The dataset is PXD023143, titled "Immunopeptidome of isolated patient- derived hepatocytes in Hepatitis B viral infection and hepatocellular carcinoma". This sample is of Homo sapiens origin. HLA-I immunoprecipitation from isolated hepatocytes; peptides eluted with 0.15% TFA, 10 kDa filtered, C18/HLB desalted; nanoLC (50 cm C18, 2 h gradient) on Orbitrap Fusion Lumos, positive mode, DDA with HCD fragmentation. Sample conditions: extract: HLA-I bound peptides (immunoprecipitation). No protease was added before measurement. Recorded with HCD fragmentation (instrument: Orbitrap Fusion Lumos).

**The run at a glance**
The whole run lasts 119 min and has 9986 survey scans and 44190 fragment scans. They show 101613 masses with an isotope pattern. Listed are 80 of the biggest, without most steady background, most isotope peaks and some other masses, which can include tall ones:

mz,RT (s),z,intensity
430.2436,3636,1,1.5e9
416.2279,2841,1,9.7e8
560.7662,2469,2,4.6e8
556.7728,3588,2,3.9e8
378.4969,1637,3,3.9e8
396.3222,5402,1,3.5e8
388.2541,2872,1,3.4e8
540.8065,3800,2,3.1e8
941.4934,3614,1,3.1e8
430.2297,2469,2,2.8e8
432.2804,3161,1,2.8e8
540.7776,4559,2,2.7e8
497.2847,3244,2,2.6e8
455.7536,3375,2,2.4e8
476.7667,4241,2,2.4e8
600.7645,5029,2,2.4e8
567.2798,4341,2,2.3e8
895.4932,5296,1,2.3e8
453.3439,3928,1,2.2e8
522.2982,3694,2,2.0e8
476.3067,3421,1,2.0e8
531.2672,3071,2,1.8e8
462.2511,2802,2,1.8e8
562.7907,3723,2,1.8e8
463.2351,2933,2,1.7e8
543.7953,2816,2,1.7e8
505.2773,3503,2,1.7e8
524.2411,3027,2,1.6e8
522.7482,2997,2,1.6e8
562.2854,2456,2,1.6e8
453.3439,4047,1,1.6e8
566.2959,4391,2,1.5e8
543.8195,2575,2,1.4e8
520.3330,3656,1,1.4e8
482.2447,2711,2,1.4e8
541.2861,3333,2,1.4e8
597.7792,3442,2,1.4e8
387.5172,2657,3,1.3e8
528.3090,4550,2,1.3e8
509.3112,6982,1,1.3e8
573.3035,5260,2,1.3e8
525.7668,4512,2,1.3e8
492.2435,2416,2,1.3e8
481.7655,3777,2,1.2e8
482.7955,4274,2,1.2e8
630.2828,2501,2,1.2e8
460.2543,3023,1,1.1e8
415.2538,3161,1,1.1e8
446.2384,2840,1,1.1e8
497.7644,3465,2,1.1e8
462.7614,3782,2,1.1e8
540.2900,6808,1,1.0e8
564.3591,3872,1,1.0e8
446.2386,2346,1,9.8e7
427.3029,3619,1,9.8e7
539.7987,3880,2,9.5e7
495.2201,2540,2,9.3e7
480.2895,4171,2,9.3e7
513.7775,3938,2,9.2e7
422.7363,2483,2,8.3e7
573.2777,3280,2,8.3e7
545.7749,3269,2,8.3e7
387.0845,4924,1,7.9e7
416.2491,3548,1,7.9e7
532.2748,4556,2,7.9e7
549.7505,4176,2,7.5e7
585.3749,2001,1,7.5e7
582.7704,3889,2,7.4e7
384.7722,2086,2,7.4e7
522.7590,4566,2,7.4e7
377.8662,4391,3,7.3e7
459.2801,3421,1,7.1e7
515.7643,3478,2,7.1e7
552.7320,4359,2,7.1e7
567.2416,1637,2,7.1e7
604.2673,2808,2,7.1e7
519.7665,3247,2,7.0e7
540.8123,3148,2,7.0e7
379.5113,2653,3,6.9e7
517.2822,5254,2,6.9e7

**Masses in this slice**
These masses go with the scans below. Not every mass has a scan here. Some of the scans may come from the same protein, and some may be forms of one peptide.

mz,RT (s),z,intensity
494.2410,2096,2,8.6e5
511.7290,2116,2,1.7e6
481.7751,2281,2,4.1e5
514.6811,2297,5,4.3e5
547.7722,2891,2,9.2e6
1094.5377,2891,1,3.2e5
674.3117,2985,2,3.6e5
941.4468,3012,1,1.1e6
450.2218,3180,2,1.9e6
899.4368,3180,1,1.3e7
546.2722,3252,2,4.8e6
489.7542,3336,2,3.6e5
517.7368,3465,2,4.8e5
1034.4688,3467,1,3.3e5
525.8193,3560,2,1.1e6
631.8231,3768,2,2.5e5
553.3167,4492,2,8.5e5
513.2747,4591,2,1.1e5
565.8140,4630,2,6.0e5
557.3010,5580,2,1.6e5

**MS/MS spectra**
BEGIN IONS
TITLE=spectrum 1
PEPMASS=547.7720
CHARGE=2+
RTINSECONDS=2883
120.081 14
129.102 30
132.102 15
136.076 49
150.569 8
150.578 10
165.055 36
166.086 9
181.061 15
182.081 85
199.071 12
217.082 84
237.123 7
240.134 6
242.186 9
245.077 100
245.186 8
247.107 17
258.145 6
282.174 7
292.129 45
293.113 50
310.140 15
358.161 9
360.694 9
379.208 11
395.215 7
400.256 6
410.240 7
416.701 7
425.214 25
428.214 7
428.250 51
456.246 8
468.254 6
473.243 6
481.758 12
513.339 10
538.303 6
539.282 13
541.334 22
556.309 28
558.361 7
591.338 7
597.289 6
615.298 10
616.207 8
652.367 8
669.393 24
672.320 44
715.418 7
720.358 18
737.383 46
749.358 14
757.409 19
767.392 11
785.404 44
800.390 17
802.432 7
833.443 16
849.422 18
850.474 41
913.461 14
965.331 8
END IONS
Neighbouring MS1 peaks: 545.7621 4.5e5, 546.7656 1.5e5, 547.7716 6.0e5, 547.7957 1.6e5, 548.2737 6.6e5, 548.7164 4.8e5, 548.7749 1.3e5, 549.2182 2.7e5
Candidate: DEIKEGIQY
Confidence: 99%
Source protein: Alanine--glyoxylate aminotransferase (AGXT, P21549)
Identified fragments:
- immonium Y, 136.076
- y1, 182.081
- a2, 217.082
- int KE-H2O, 240.134
- int IK, 242.186
- b2, 245.077
- int KE, 258.145
- y2-H2O, 292.129
- y2-NH3, 293.113
- y2, 310.140
- b3, 358.161
- int EGIQ, 428.214
- int IKEG, 428.250
- b5-H2O, 597.289
- b5, 615.298
- b6, 672.320
- y6-NH3, 720.358
- y6, 737.383
- a7, 757.409
- b7-H2O, 767.392
- b7, 785.404
- y7-NH3, 833.443
- y7, 850.474
- b8, 913.461

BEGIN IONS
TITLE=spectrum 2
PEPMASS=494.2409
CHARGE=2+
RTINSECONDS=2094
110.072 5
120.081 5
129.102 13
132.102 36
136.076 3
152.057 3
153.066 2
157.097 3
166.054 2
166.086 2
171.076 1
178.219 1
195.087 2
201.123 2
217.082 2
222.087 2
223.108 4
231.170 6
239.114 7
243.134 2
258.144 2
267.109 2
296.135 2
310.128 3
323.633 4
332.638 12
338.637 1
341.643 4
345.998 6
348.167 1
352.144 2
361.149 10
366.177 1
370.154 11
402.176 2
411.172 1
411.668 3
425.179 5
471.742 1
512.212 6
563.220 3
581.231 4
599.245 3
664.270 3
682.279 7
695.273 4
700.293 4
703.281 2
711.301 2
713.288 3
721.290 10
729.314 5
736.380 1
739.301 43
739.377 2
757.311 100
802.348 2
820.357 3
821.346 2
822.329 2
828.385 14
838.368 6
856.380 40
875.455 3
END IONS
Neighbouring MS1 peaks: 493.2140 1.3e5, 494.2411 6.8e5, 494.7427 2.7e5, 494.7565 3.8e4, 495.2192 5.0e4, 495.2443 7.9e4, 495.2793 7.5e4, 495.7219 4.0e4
Candidate: THGESSTGVL
Confidence: 99%
Source protein: Alanine--glyoxylate aminotransferase (AGXT, P21549)
Identified fragments:
- immonium H, 110.072
- int GV-CO, 129.102
- y1, 132.102
- int GV, 157.097
- int HG, 195.087
- int ES, 217.082
- y2, 231.170
- b2, 239.114
- int TGV, 258.144
- b3, 296.135
- b7-H2O²⁺, 341.643
- b8-H2O²⁺, 370.154
- b4, 425.179
- b5, 512.212
- b6-H2O, 581.231
- b6, 599.245
- b7-H2O, 682.279
- b7, 700.293
- a8, 729.314
- b8-H2O, 739.301
- b8, 757.311
- a9, 828.385
- b9-H2O, 838.368
- b9, 856.380

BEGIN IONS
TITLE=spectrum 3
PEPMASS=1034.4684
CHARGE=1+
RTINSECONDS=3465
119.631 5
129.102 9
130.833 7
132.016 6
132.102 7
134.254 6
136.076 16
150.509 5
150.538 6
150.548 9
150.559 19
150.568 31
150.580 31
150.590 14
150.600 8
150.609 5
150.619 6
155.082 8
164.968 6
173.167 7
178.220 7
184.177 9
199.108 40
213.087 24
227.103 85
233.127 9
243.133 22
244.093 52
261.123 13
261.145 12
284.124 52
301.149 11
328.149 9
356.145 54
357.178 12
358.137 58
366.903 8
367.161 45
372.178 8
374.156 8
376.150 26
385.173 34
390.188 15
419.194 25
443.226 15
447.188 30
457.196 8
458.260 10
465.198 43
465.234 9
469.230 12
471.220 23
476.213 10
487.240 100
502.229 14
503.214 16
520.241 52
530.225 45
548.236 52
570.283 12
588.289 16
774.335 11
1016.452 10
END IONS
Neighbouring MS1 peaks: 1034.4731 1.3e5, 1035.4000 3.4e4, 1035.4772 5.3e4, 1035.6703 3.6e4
Candidate: YPDATPEEL
Confidence: 99%
Source protein: E3 ubiquitin-protein ligase synoviolin (SYVN1, Q86TM6)
Identified fragments:
- y1, 132.102
- immonium Y, 136.076
- a2, 233.127
- y2-H2O, 243.133
- b2, 261.123
- y2, 261.145
- int PDA, 284.124
- int TPE, 328.149
- int PEE, 356.145
- y3-H2O, 372.178
- b3, 376.150
- int PDAT, 385.173
- y3, 390.188
- a4, 419.194
- b4, 447.188
- int TPEE, 457.196
- y4-H2O, 469.230
- y4, 487.240
- a5, 520.241
- b5-H2O, 530.225
- b5, 548.236
- y5-H2O, 570.283
- y5, 588.289
- b7, 774.335
- precursor-H2O, 1016.452

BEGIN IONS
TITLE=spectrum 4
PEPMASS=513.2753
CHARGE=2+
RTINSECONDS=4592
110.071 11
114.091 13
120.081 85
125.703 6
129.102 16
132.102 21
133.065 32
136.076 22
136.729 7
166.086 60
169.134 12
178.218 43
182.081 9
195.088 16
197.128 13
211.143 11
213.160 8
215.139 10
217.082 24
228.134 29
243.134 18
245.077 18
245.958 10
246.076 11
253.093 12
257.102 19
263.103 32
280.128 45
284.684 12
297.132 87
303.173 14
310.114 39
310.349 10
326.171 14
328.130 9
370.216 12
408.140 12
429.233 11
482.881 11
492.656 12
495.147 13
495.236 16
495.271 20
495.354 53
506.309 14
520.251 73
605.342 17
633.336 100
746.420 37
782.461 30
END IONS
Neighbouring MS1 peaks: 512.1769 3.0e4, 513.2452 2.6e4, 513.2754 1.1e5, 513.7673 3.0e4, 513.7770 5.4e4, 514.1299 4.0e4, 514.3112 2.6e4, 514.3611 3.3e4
Candidate: GHDPIILNF
Confidence: 99%
Source protein: Putative prolyl-tRNA synthetase associated domain-containing protein 1 (PRORSD1P, A6NEY8)
Identified fragments:
- immonium H, 110.071
- immonium F, 120.081
- y1, 166.086
- b2, 195.088
- int PI, 211.143
- int LN, 228.134
- int HD, 253.093
- y2-NH3, 263.103
- y2, 280.128
- b3, 310.114
- int DPI, 326.171
- b5, 520.251
- a6, 605.342
- b6, 633.336
- b7, 746.420

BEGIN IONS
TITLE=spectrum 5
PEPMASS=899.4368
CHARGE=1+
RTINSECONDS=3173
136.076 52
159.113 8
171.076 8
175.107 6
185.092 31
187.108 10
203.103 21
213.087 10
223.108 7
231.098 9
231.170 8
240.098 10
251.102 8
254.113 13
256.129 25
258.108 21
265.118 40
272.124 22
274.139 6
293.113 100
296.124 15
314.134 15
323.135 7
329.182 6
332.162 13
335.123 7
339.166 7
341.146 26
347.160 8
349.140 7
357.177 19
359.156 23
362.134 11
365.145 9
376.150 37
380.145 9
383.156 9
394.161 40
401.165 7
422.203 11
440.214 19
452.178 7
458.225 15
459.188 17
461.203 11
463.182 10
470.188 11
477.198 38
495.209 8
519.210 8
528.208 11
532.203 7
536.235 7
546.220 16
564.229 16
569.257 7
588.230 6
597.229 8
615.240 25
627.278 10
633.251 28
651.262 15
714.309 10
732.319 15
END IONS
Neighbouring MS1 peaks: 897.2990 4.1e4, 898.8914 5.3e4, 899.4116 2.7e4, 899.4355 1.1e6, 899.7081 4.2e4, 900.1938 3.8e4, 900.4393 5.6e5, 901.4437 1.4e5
Candidate: YETTSSVL
Confidence: 99%
Source protein: Cytochrome P450 3A4 (CYP3A4, P08684) (or a close relative)
Identified fragments:
- immonium Y, 136.076
- y2, 231.170
- int SSV-H2O, 256.129
- a2, 265.118
- int SSV, 274.139
- b2, 293.113
- b3, 394.161
- b4-H2O, 477.198
- b4, 495.209
- b5-H2O, 564.229
- b6-H2O, 651.262

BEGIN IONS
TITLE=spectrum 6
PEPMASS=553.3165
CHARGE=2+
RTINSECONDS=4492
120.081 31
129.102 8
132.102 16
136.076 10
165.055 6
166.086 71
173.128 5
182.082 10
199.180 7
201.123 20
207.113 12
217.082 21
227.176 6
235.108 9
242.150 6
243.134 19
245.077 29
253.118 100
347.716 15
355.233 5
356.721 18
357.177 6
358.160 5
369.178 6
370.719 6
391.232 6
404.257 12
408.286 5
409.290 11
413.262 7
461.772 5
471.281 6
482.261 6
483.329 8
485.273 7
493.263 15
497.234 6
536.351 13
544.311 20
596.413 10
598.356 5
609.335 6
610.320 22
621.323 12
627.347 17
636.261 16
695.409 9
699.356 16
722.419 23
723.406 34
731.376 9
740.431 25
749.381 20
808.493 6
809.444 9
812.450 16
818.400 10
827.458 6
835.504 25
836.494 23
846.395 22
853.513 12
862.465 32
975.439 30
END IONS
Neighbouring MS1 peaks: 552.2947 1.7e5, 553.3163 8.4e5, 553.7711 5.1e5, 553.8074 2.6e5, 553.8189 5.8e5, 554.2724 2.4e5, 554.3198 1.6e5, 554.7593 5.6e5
Candidate: QEKQLLLSF
Confidence: 99%
Source protein: Eukaryotic translation initiation factor 4 gamma 2 (EIF4G2, P78344)
Identified fragments:
- immonium F, 120.081
- y1, 166.086
- int LS-CO, 173.128
- int LL-CO, 199.180
- int LS, 201.123
- int LL, 227.176
- y2-H2O, 235.108
- int QL, 242.150
- y2, 253.118
- int QLL, 355.233
- b3-NH3, 369.178
- b6²⁺, 370.719
- b8-H2O²⁺, 461.772
- int KQLL, 483.329
- b4-NH3, 497.234
- precursor-H2O²⁺, 544.311
- b5-H2O, 609.335
- b5-NH3, 610.320
- b5, 627.347
- b6-H2O, 722.419
- b6-NH3, 723.406
- b6, 740.431
- b7-H2O, 835.504
- b7-NH3, 836.494
- b7, 853.513

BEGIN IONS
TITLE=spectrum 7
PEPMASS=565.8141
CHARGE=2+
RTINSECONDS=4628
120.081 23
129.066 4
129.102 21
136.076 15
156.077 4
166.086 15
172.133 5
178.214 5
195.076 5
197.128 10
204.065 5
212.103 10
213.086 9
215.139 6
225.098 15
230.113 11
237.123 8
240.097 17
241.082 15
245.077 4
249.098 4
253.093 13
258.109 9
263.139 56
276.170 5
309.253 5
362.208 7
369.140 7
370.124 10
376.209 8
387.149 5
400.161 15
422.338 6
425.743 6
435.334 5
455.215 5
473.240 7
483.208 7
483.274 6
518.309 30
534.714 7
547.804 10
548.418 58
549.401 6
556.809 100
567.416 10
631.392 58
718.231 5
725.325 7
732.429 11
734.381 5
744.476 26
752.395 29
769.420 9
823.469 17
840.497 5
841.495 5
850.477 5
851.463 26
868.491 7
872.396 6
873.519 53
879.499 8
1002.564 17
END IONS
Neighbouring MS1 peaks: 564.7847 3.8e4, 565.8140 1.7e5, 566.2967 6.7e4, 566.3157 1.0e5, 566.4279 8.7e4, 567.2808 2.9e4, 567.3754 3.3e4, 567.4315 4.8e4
Candidate: QEEILRVPF
Confidence: 99%
Source protein: Endoplasmic reticulum lectin 1 (ERLEC1, Q96DZ1)
Identified fragments:
- immonium F, 120.081
- y1, 166.086
- int VP, 197.128
- a2, 230.113
- b2-H2O, 240.097
- b2-NH3, 241.082
- b2, 258.109
- y2, 263.139
- y3, 362.208
- b3-H2O, 369.140
- b3-NH3, 370.124
- b6-H2O²⁺, 376.209
- b3, 387.149
- b7-H2O²⁺, 425.743
- b4-NH3, 483.208
- b8²⁺, 483.274
- y4, 518.309
- precursor-H2O²⁺, 556.809
- y5, 631.392
- y6, 744.476
- b6-NH3, 752.395
- b6, 769.420
- a7, 840.497
- b7-H2O, 850.477
- b7-NH3, 851.463
- b7, 868.491
- y7, 873.519
- y8, 1002.564

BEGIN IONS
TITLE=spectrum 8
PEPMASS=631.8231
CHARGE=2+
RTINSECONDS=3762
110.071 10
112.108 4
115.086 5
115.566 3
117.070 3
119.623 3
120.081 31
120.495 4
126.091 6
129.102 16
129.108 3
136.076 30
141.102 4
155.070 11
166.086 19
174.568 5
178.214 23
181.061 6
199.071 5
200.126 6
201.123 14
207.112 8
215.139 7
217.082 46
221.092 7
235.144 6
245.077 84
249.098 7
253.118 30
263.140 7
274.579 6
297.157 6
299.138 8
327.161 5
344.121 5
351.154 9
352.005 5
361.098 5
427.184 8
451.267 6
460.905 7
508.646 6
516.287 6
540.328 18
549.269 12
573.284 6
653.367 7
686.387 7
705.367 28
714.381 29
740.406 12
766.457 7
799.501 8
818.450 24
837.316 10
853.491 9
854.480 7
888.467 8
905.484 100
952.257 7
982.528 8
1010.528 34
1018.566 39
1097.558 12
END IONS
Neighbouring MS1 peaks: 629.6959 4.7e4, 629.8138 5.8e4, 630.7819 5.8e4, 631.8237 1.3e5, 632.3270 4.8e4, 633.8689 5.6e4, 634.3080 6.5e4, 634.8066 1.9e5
Candidate: DEISLRPAQSF
Confidence: 99%
Source protein: Eukaryotic translation initiation factor 4 gamma 2 (EIF4G2, P78344)
Identified fragments:
- immonium F, 120.081
- y1, 166.086
- int IS, 201.123
- a2, 217.082
- b2, 245.077
- y2, 253.118
- int PAQ, 297.157
- b4-H2O, 427.184
- y5, 549.269
- a6, 686.387
- y6, 705.367
- b6, 714.381
- y7, 818.450
- y8, 905.484
- a9, 982.528
- b9, 1010.528
- y9, 1018.566
- b10, 1097.558

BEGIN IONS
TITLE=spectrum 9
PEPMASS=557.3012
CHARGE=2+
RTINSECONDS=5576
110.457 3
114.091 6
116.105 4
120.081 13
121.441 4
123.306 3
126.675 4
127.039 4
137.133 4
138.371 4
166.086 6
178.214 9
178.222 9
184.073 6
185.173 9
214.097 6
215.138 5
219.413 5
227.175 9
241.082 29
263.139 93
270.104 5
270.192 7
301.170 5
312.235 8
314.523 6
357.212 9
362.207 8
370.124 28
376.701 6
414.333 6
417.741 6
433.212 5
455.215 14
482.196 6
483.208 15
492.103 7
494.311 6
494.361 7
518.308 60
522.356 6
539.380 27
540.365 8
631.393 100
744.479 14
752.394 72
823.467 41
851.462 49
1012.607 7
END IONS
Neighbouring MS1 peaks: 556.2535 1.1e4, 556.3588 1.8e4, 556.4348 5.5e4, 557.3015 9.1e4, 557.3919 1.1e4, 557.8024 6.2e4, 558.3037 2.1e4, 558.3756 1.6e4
Against scan 7, the neutral mass is about 17.03 Da lighter. The peaks in common include scan 7's y1, y2, y3, y4, y5 and y6. Moved by the same mass: scan 7's b2 to 241.082, b3 to 370.124, b6 to 752.394, b7 to 851.462.
Candidate: (pyro)-QEEILRVPF
Confidence: 99%
Source protein: Endoplasmic reticulum lectin 1 (ERLEC1, Q96DZ1)
Identified fragments:
- immonium F, 120.081
- y1, 166.086
- int IL, 227.175
- b2, 241.082
- y2, 263.139
- int LR, 270.192
- y3, 362.207
- b3, 370.124
- b6²⁺, 376.701
- a4, 455.215
- b4, 483.208
- y4, 518.308
- y5, 631.393
- y6, 744.479
- b6, 752.394
- a7, 823.467
- b7, 851.462

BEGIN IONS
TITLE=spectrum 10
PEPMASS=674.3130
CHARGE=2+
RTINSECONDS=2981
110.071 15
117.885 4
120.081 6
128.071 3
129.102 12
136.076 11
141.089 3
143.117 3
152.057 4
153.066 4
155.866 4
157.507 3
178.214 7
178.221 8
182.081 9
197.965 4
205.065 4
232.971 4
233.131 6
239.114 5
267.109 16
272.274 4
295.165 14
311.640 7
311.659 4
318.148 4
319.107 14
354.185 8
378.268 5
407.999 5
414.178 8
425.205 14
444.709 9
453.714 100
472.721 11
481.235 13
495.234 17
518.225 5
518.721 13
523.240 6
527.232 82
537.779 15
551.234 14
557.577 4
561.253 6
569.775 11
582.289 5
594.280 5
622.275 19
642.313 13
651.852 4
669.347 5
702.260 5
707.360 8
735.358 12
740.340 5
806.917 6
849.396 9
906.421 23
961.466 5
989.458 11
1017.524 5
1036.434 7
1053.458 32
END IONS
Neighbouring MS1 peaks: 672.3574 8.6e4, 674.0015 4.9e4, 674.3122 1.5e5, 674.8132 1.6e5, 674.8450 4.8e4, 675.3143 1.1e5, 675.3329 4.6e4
Candidate: HEFHAINGM(ox)IY
Confidence: 99%
Source protein: Coagulation factor V (F5, P12259)
Identified fragments:
- immonium H, 110.071
- immonium F, 120.081
- immonium Y, 136.076
- y1, 182.081
- int GM(ox), 205.065
- a2, 239.114
- b2, 267.109
- y2, 295.165
- b5²⁺, 311.640
- int GM(ox)I, 318.148
- int NGM(ox), 319.107
- b3, 414.178
- b7²⁺, 425.205
- b8-H2O²⁺, 444.709
- b8²⁺, 453.714
- b9-H2O²⁺, 518.225
- b9-NH3²⁺, 518.721
- a4, 523.240
- b9²⁺, 527.232
- b4, 551.234
- a5, 594.280
- b5, 622.275
- precursor-CH4SO²⁺, 642.313
- a6, 707.360
- b6, 735.358
- b7, 849.396
- b8, 906.421
- b9-CH4SO, 989.458
- b9-NH3, 1036.434
- b9, 1053.458

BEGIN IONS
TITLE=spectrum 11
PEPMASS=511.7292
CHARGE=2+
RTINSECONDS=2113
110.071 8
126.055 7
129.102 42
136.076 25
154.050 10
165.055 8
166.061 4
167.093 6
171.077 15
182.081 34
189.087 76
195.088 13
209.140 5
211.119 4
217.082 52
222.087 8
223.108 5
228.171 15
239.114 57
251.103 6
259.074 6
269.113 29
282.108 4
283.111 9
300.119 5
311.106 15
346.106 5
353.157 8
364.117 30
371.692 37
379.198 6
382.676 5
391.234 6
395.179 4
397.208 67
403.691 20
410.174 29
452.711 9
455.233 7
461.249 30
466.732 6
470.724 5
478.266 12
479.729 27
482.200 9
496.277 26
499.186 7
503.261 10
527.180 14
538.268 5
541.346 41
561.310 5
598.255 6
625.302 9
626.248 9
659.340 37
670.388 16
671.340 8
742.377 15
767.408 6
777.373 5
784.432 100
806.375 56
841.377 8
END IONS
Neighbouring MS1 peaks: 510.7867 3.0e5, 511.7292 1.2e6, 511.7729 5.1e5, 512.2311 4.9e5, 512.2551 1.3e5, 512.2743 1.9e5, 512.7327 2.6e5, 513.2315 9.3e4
Candidate: SEM(ox)YVKSY
Confidence: 99%
Source protein: Coagulation factor V (F5, P12259)
Identified fragments:
- immonium Y, 136.076
- y1, 182.081
- a2, 189.087
- b2, 217.082
- int VK, 228.171
- y2-H2O, 251.103
- y2, 269.113
- int M(ox)Y-CO, 283.111
- b3-CH4SO, 300.119
- int M(ox)Y, 311.106
- b3-H2O, 346.106
- b3, 364.117
- y6-CH4SO²⁺, 371.692
- y3-H2O, 379.198
- int YVK, 391.234
- y6-NH3²⁺, 395.179
- y3, 397.208
- y6²⁺, 403.691
- int M(ox)YV, 410.174
- y4-H2O, 478.266
- precursor-CH4SO²⁺, 479.729
- y4, 496.277
- a4, 499.186
- b4, 527.180
- int M(ox)YVK, 538.268
- a5, 598.255
- b5, 626.248
- y5, 659.340
- y6-CH4SO, 742.377
- b7-CH4SO, 777.373
- y6, 806.375
- b7, 841.377
Probable co-eluting peptide: THNEPGVRL/2 at m/z 511.77, with b2 239.114, b3 353.157, b4 482.200, y5 541.346, y6 670.388, y7 784.432

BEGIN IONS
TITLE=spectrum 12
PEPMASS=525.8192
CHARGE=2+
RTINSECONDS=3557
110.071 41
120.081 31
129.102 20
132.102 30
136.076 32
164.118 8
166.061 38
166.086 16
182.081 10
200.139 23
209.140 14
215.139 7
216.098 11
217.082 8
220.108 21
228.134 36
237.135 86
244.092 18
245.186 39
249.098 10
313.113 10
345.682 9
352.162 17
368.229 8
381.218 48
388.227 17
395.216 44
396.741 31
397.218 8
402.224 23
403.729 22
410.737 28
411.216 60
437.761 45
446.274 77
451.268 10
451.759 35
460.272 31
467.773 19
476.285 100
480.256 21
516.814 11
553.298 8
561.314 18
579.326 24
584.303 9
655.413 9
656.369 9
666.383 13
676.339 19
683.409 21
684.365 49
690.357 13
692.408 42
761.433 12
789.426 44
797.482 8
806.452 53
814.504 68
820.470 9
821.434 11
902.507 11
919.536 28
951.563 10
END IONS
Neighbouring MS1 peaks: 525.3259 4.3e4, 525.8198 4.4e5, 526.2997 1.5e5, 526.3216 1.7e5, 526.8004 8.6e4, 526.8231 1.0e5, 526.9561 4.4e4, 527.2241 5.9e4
Candidate: VHDKVLNLI
Confidence: 99%
Source protein: Target of Myb1 membrane trafficking protein (TOM1, O60784)
Identified fragments:
- immonium H, 110.071
- y1, 132.102
- int LN-CO, 200.139
- a2, 209.140
- int LN, 228.134
- b2, 237.135
- y2, 245.186
- b3, 352.162
- b7-NH3²⁺, 395.216
- b7²⁺, 403.729
- b8-H2O²⁺, 451.268
- b8-NH3²⁺, 451.759
- b8²⁺, 460.272
- y8-NH3²⁺, 467.773
- y8²⁺, 476.285
- b4, 480.256
- precursor-H2O²⁺, 516.814
- b5-H2O, 561.314
- b5, 579.326
- b6, 692.408
- b7-NH3, 789.426
- y7-NH3, 797.482
- b7, 806.452
- y7, 814.504
- b8-NH3, 902.507
- b8, 919.536
- y8, 951.563

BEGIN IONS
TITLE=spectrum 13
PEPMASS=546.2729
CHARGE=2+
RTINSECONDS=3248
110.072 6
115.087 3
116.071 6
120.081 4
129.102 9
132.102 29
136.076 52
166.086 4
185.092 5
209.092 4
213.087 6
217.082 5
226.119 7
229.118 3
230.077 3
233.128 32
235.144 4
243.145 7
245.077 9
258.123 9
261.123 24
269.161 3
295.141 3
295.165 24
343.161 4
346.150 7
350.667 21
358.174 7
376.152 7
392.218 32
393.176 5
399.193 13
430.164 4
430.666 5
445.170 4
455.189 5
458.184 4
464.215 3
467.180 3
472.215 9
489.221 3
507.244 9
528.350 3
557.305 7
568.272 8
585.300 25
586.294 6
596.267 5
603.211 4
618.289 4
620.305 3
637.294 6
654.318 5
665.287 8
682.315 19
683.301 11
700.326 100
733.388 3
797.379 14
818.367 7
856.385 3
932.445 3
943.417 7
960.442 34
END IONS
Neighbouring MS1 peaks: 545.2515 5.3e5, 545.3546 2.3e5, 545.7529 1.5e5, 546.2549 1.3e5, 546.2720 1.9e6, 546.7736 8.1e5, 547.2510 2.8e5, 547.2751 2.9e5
Candidate: NKDNIDPYI
Confidence: 99%
Source protein: Cytochrome P450 3A4 (CYP3A4, P08684) (or a close relative)
Identified fragments:
- y1, 132.102
- immonium Y, 136.076
- int DP-CO, 185.092
- int DP, 213.087
- b2-NH3, 226.119
- int ID, 229.118
- int DN, 230.077
- int PY-CO, 233.128
- b2, 243.145
- int PY, 261.123
- y2, 295.165
- int DNI, 343.161
- b6²⁺, 350.667
- b3, 358.174
- int DPY, 376.152
- y3, 392.218
- b7²⁺, 399.193
- b4-NH3, 455.189
- b4, 472.215
- y4, 507.244
- a5, 557.305
- b5-NH3, 568.272
- b5, 585.300
- b6-H2O, 682.315
- b6-NH3, 683.301
- b6, 700.326
- b7, 797.379
- a8, 932.445
- b8-NH3, 943.417
- b8, 960.442

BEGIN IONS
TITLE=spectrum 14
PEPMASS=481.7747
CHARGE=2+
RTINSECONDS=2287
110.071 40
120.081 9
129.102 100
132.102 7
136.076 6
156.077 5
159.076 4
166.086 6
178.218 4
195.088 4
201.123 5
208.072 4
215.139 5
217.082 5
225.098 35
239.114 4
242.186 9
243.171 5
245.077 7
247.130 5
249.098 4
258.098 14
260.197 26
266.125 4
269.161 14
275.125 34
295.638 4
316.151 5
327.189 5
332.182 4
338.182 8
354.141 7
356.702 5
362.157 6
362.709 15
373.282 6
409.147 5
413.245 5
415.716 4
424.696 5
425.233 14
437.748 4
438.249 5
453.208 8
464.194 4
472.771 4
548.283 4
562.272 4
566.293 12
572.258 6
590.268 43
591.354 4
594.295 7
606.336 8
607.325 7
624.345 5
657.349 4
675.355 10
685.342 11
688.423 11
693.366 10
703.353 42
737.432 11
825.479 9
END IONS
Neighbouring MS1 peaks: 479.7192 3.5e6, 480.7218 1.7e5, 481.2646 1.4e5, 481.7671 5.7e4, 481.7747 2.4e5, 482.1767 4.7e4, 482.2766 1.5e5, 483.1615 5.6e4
Candidate: HHSVEIKI
Confidence: 99%
Source protein: Scaffold attachment factor B2 (SAFB2, Q14151)
Identified fragments:
- immonium H, 110.071
- y1, 132.102
- y2-H2O, 242.186
- y2-NH3, 243.171
- a2, 247.130
- y2, 260.197
- b2, 275.125
- b5²⁺, 295.638
- int SVE, 316.151
- b3, 362.157
- y3, 373.282
- y7²⁺, 413.245
- int HSVE, 453.208
- precursor-H2O²⁺, 472.771
- a5, 562.272
- b5-H2O, 572.258
- b5, 590.268
- a6, 675.355
- b6-H2O, 685.342
- y6, 688.423
- b6, 703.353
- y7, 825.479
Probable co-eluting peptide: SHIQGAVHI/2 at m/z 481.26, with b2 225.098, y2 269.161, b3 338.182, b6 594.295, y6 624.345, b7 693.366, y7 737.432

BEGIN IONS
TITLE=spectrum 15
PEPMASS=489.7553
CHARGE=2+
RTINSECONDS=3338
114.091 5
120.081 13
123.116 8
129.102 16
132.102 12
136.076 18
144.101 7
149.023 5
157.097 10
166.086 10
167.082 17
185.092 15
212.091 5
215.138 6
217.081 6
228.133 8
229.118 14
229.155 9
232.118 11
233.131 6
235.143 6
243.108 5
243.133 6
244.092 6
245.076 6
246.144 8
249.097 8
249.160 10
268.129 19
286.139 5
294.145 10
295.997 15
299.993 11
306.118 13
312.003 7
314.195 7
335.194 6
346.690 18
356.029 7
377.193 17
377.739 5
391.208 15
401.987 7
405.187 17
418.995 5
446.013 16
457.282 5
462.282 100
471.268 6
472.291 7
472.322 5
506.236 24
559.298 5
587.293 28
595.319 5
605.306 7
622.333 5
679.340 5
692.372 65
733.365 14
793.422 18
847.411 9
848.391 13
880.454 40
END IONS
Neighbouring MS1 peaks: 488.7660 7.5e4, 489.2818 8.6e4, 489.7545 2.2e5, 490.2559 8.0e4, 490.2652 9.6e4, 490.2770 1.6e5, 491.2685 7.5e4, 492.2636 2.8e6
Candidate: (pyro)-QHGVTVQNL
Confidence: 99%
Source protein: Phosphorylase b kinase regulatory subunit alpha, liver isoform (PHKA2, P46019)
Identified fragments:
- y1-H2O, 114.091
- y1, 132.102
- y2-H2O, 228.133
- y2-NH3, 229.118
- y2, 246.144
- b2, 249.097
- b6-H2O²⁺, 294.145
- b3, 306.118
- a4, 377.193
- b4, 405.187
- b5, 506.236
- b6-H2O, 587.293
- b6, 605.306
- b7, 733.365
- b8, 847.411

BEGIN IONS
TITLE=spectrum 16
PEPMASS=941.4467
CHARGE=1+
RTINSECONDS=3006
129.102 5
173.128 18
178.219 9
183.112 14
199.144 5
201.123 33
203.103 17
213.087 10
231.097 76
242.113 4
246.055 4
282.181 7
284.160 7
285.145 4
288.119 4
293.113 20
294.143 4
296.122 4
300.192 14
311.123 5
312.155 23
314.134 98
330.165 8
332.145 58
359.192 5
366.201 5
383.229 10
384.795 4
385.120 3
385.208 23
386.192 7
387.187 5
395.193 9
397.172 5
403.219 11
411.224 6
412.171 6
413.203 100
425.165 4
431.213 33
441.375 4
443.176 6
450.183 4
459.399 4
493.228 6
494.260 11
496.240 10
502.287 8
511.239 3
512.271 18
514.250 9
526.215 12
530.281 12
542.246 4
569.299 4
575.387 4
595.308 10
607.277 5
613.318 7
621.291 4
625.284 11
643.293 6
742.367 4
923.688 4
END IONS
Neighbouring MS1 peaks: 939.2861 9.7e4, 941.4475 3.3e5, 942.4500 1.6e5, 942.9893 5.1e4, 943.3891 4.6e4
Candidate: TETVVTEY
Confidence: 99%
Source protein: Eukaryotic translation initiation factor 4 gamma 2 (EIF4G2, P78344)
Identified fragments:
- int TV-CO, 173.128
- int TV-H2O, 183.112
- int VV, 199.144
- int TV, 201.123
- a2, 203.103
- b2, 231.097
- int TVV-H2O, 282.181
- y2-H2O, 293.113
- int TVV, 300.192
- y2, 311.123
- int ETV-H2O, 312.155
- int ETV, 330.165
- b3, 332.145
- a4, 403.219
- y3, 412.171
- b4-H2O, 413.203
- b4, 431.213
- y4-H2O, 493.228
- a5, 502.287
- y4, 511.239
- b5-H2O, 512.271
- b5, 530.281
- b6-H2O, 613.318
- b7-H2O, 742.367

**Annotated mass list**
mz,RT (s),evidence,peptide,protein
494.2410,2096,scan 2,THGESSTGVL,AGXT
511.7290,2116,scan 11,SEM(ox)YVKSY,F5
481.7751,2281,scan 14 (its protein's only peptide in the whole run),HHSVEIKI,SAFB2 (rests on one peptide)
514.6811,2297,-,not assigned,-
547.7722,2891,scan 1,DEIKEGIQY,AGXT
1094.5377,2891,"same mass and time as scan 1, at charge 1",DEIKEGIQY,AGXT
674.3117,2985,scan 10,HEFHAINGM(ox)IY,F5
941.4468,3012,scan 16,TETVVTEY,EIF4G2
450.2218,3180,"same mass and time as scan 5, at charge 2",YETTSSVL,CYP3A4 (or a close relative)
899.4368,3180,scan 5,YETTSSVL,CYP3A4 (or a close relative)
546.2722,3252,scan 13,NKDNIDPYI,CYP3A4 (or a close relative)
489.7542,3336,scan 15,(pyro)-QHGVTVQNL,PHKA2
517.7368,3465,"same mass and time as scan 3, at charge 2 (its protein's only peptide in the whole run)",YPDATPEEL,SYVN1 (rests on one peptide)
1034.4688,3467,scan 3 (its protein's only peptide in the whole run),YPDATPEEL,SYVN1 (rests on one peptide)
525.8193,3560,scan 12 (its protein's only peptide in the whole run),VHDKVLNLI,TOM1 (rests on one peptide)
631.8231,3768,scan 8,DEISLRPAQSF,EIF4G2
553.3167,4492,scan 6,QEKQLLLSF,EIF4G2
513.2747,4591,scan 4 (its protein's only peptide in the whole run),GHDPIILNF,PRORSD1P (rests on one peptide)
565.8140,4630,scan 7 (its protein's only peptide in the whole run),QEEILRVPF,ERLEC1 (rests on one peptide)
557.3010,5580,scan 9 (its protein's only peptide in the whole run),(pyro)-QEEILRVPF,ERLEC1 (rests on one peptide)

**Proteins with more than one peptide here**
- Scans 1 and 2: 2 peptides of Alanine--glyoxylate aminotransferase (AGXT, P21549). These scans cover residues 58-66 and 154-163 of its 392 residues.
- Scans 5 and 13: 2 peptides of Cytochrome P450 3A4 (CYP3A4, P08684). These scans cover residues 307-314 and 423-431 of its 503 residues. Each could also come from a close relative.
- Scans 6, 8 and 16: 3 peptides of Eukaryotic translation initiation factor 4 gamma 2 (EIF4G2, P78344). These scans cover residues 470-480, 548-555 and 804-812 of its 907 residues.
- Scans 10 and 11: 2 peptides of Coagulation factor V (F5, P12259). These scans cover residues 1803-1813 and 2146-2153 of its 2224 residues.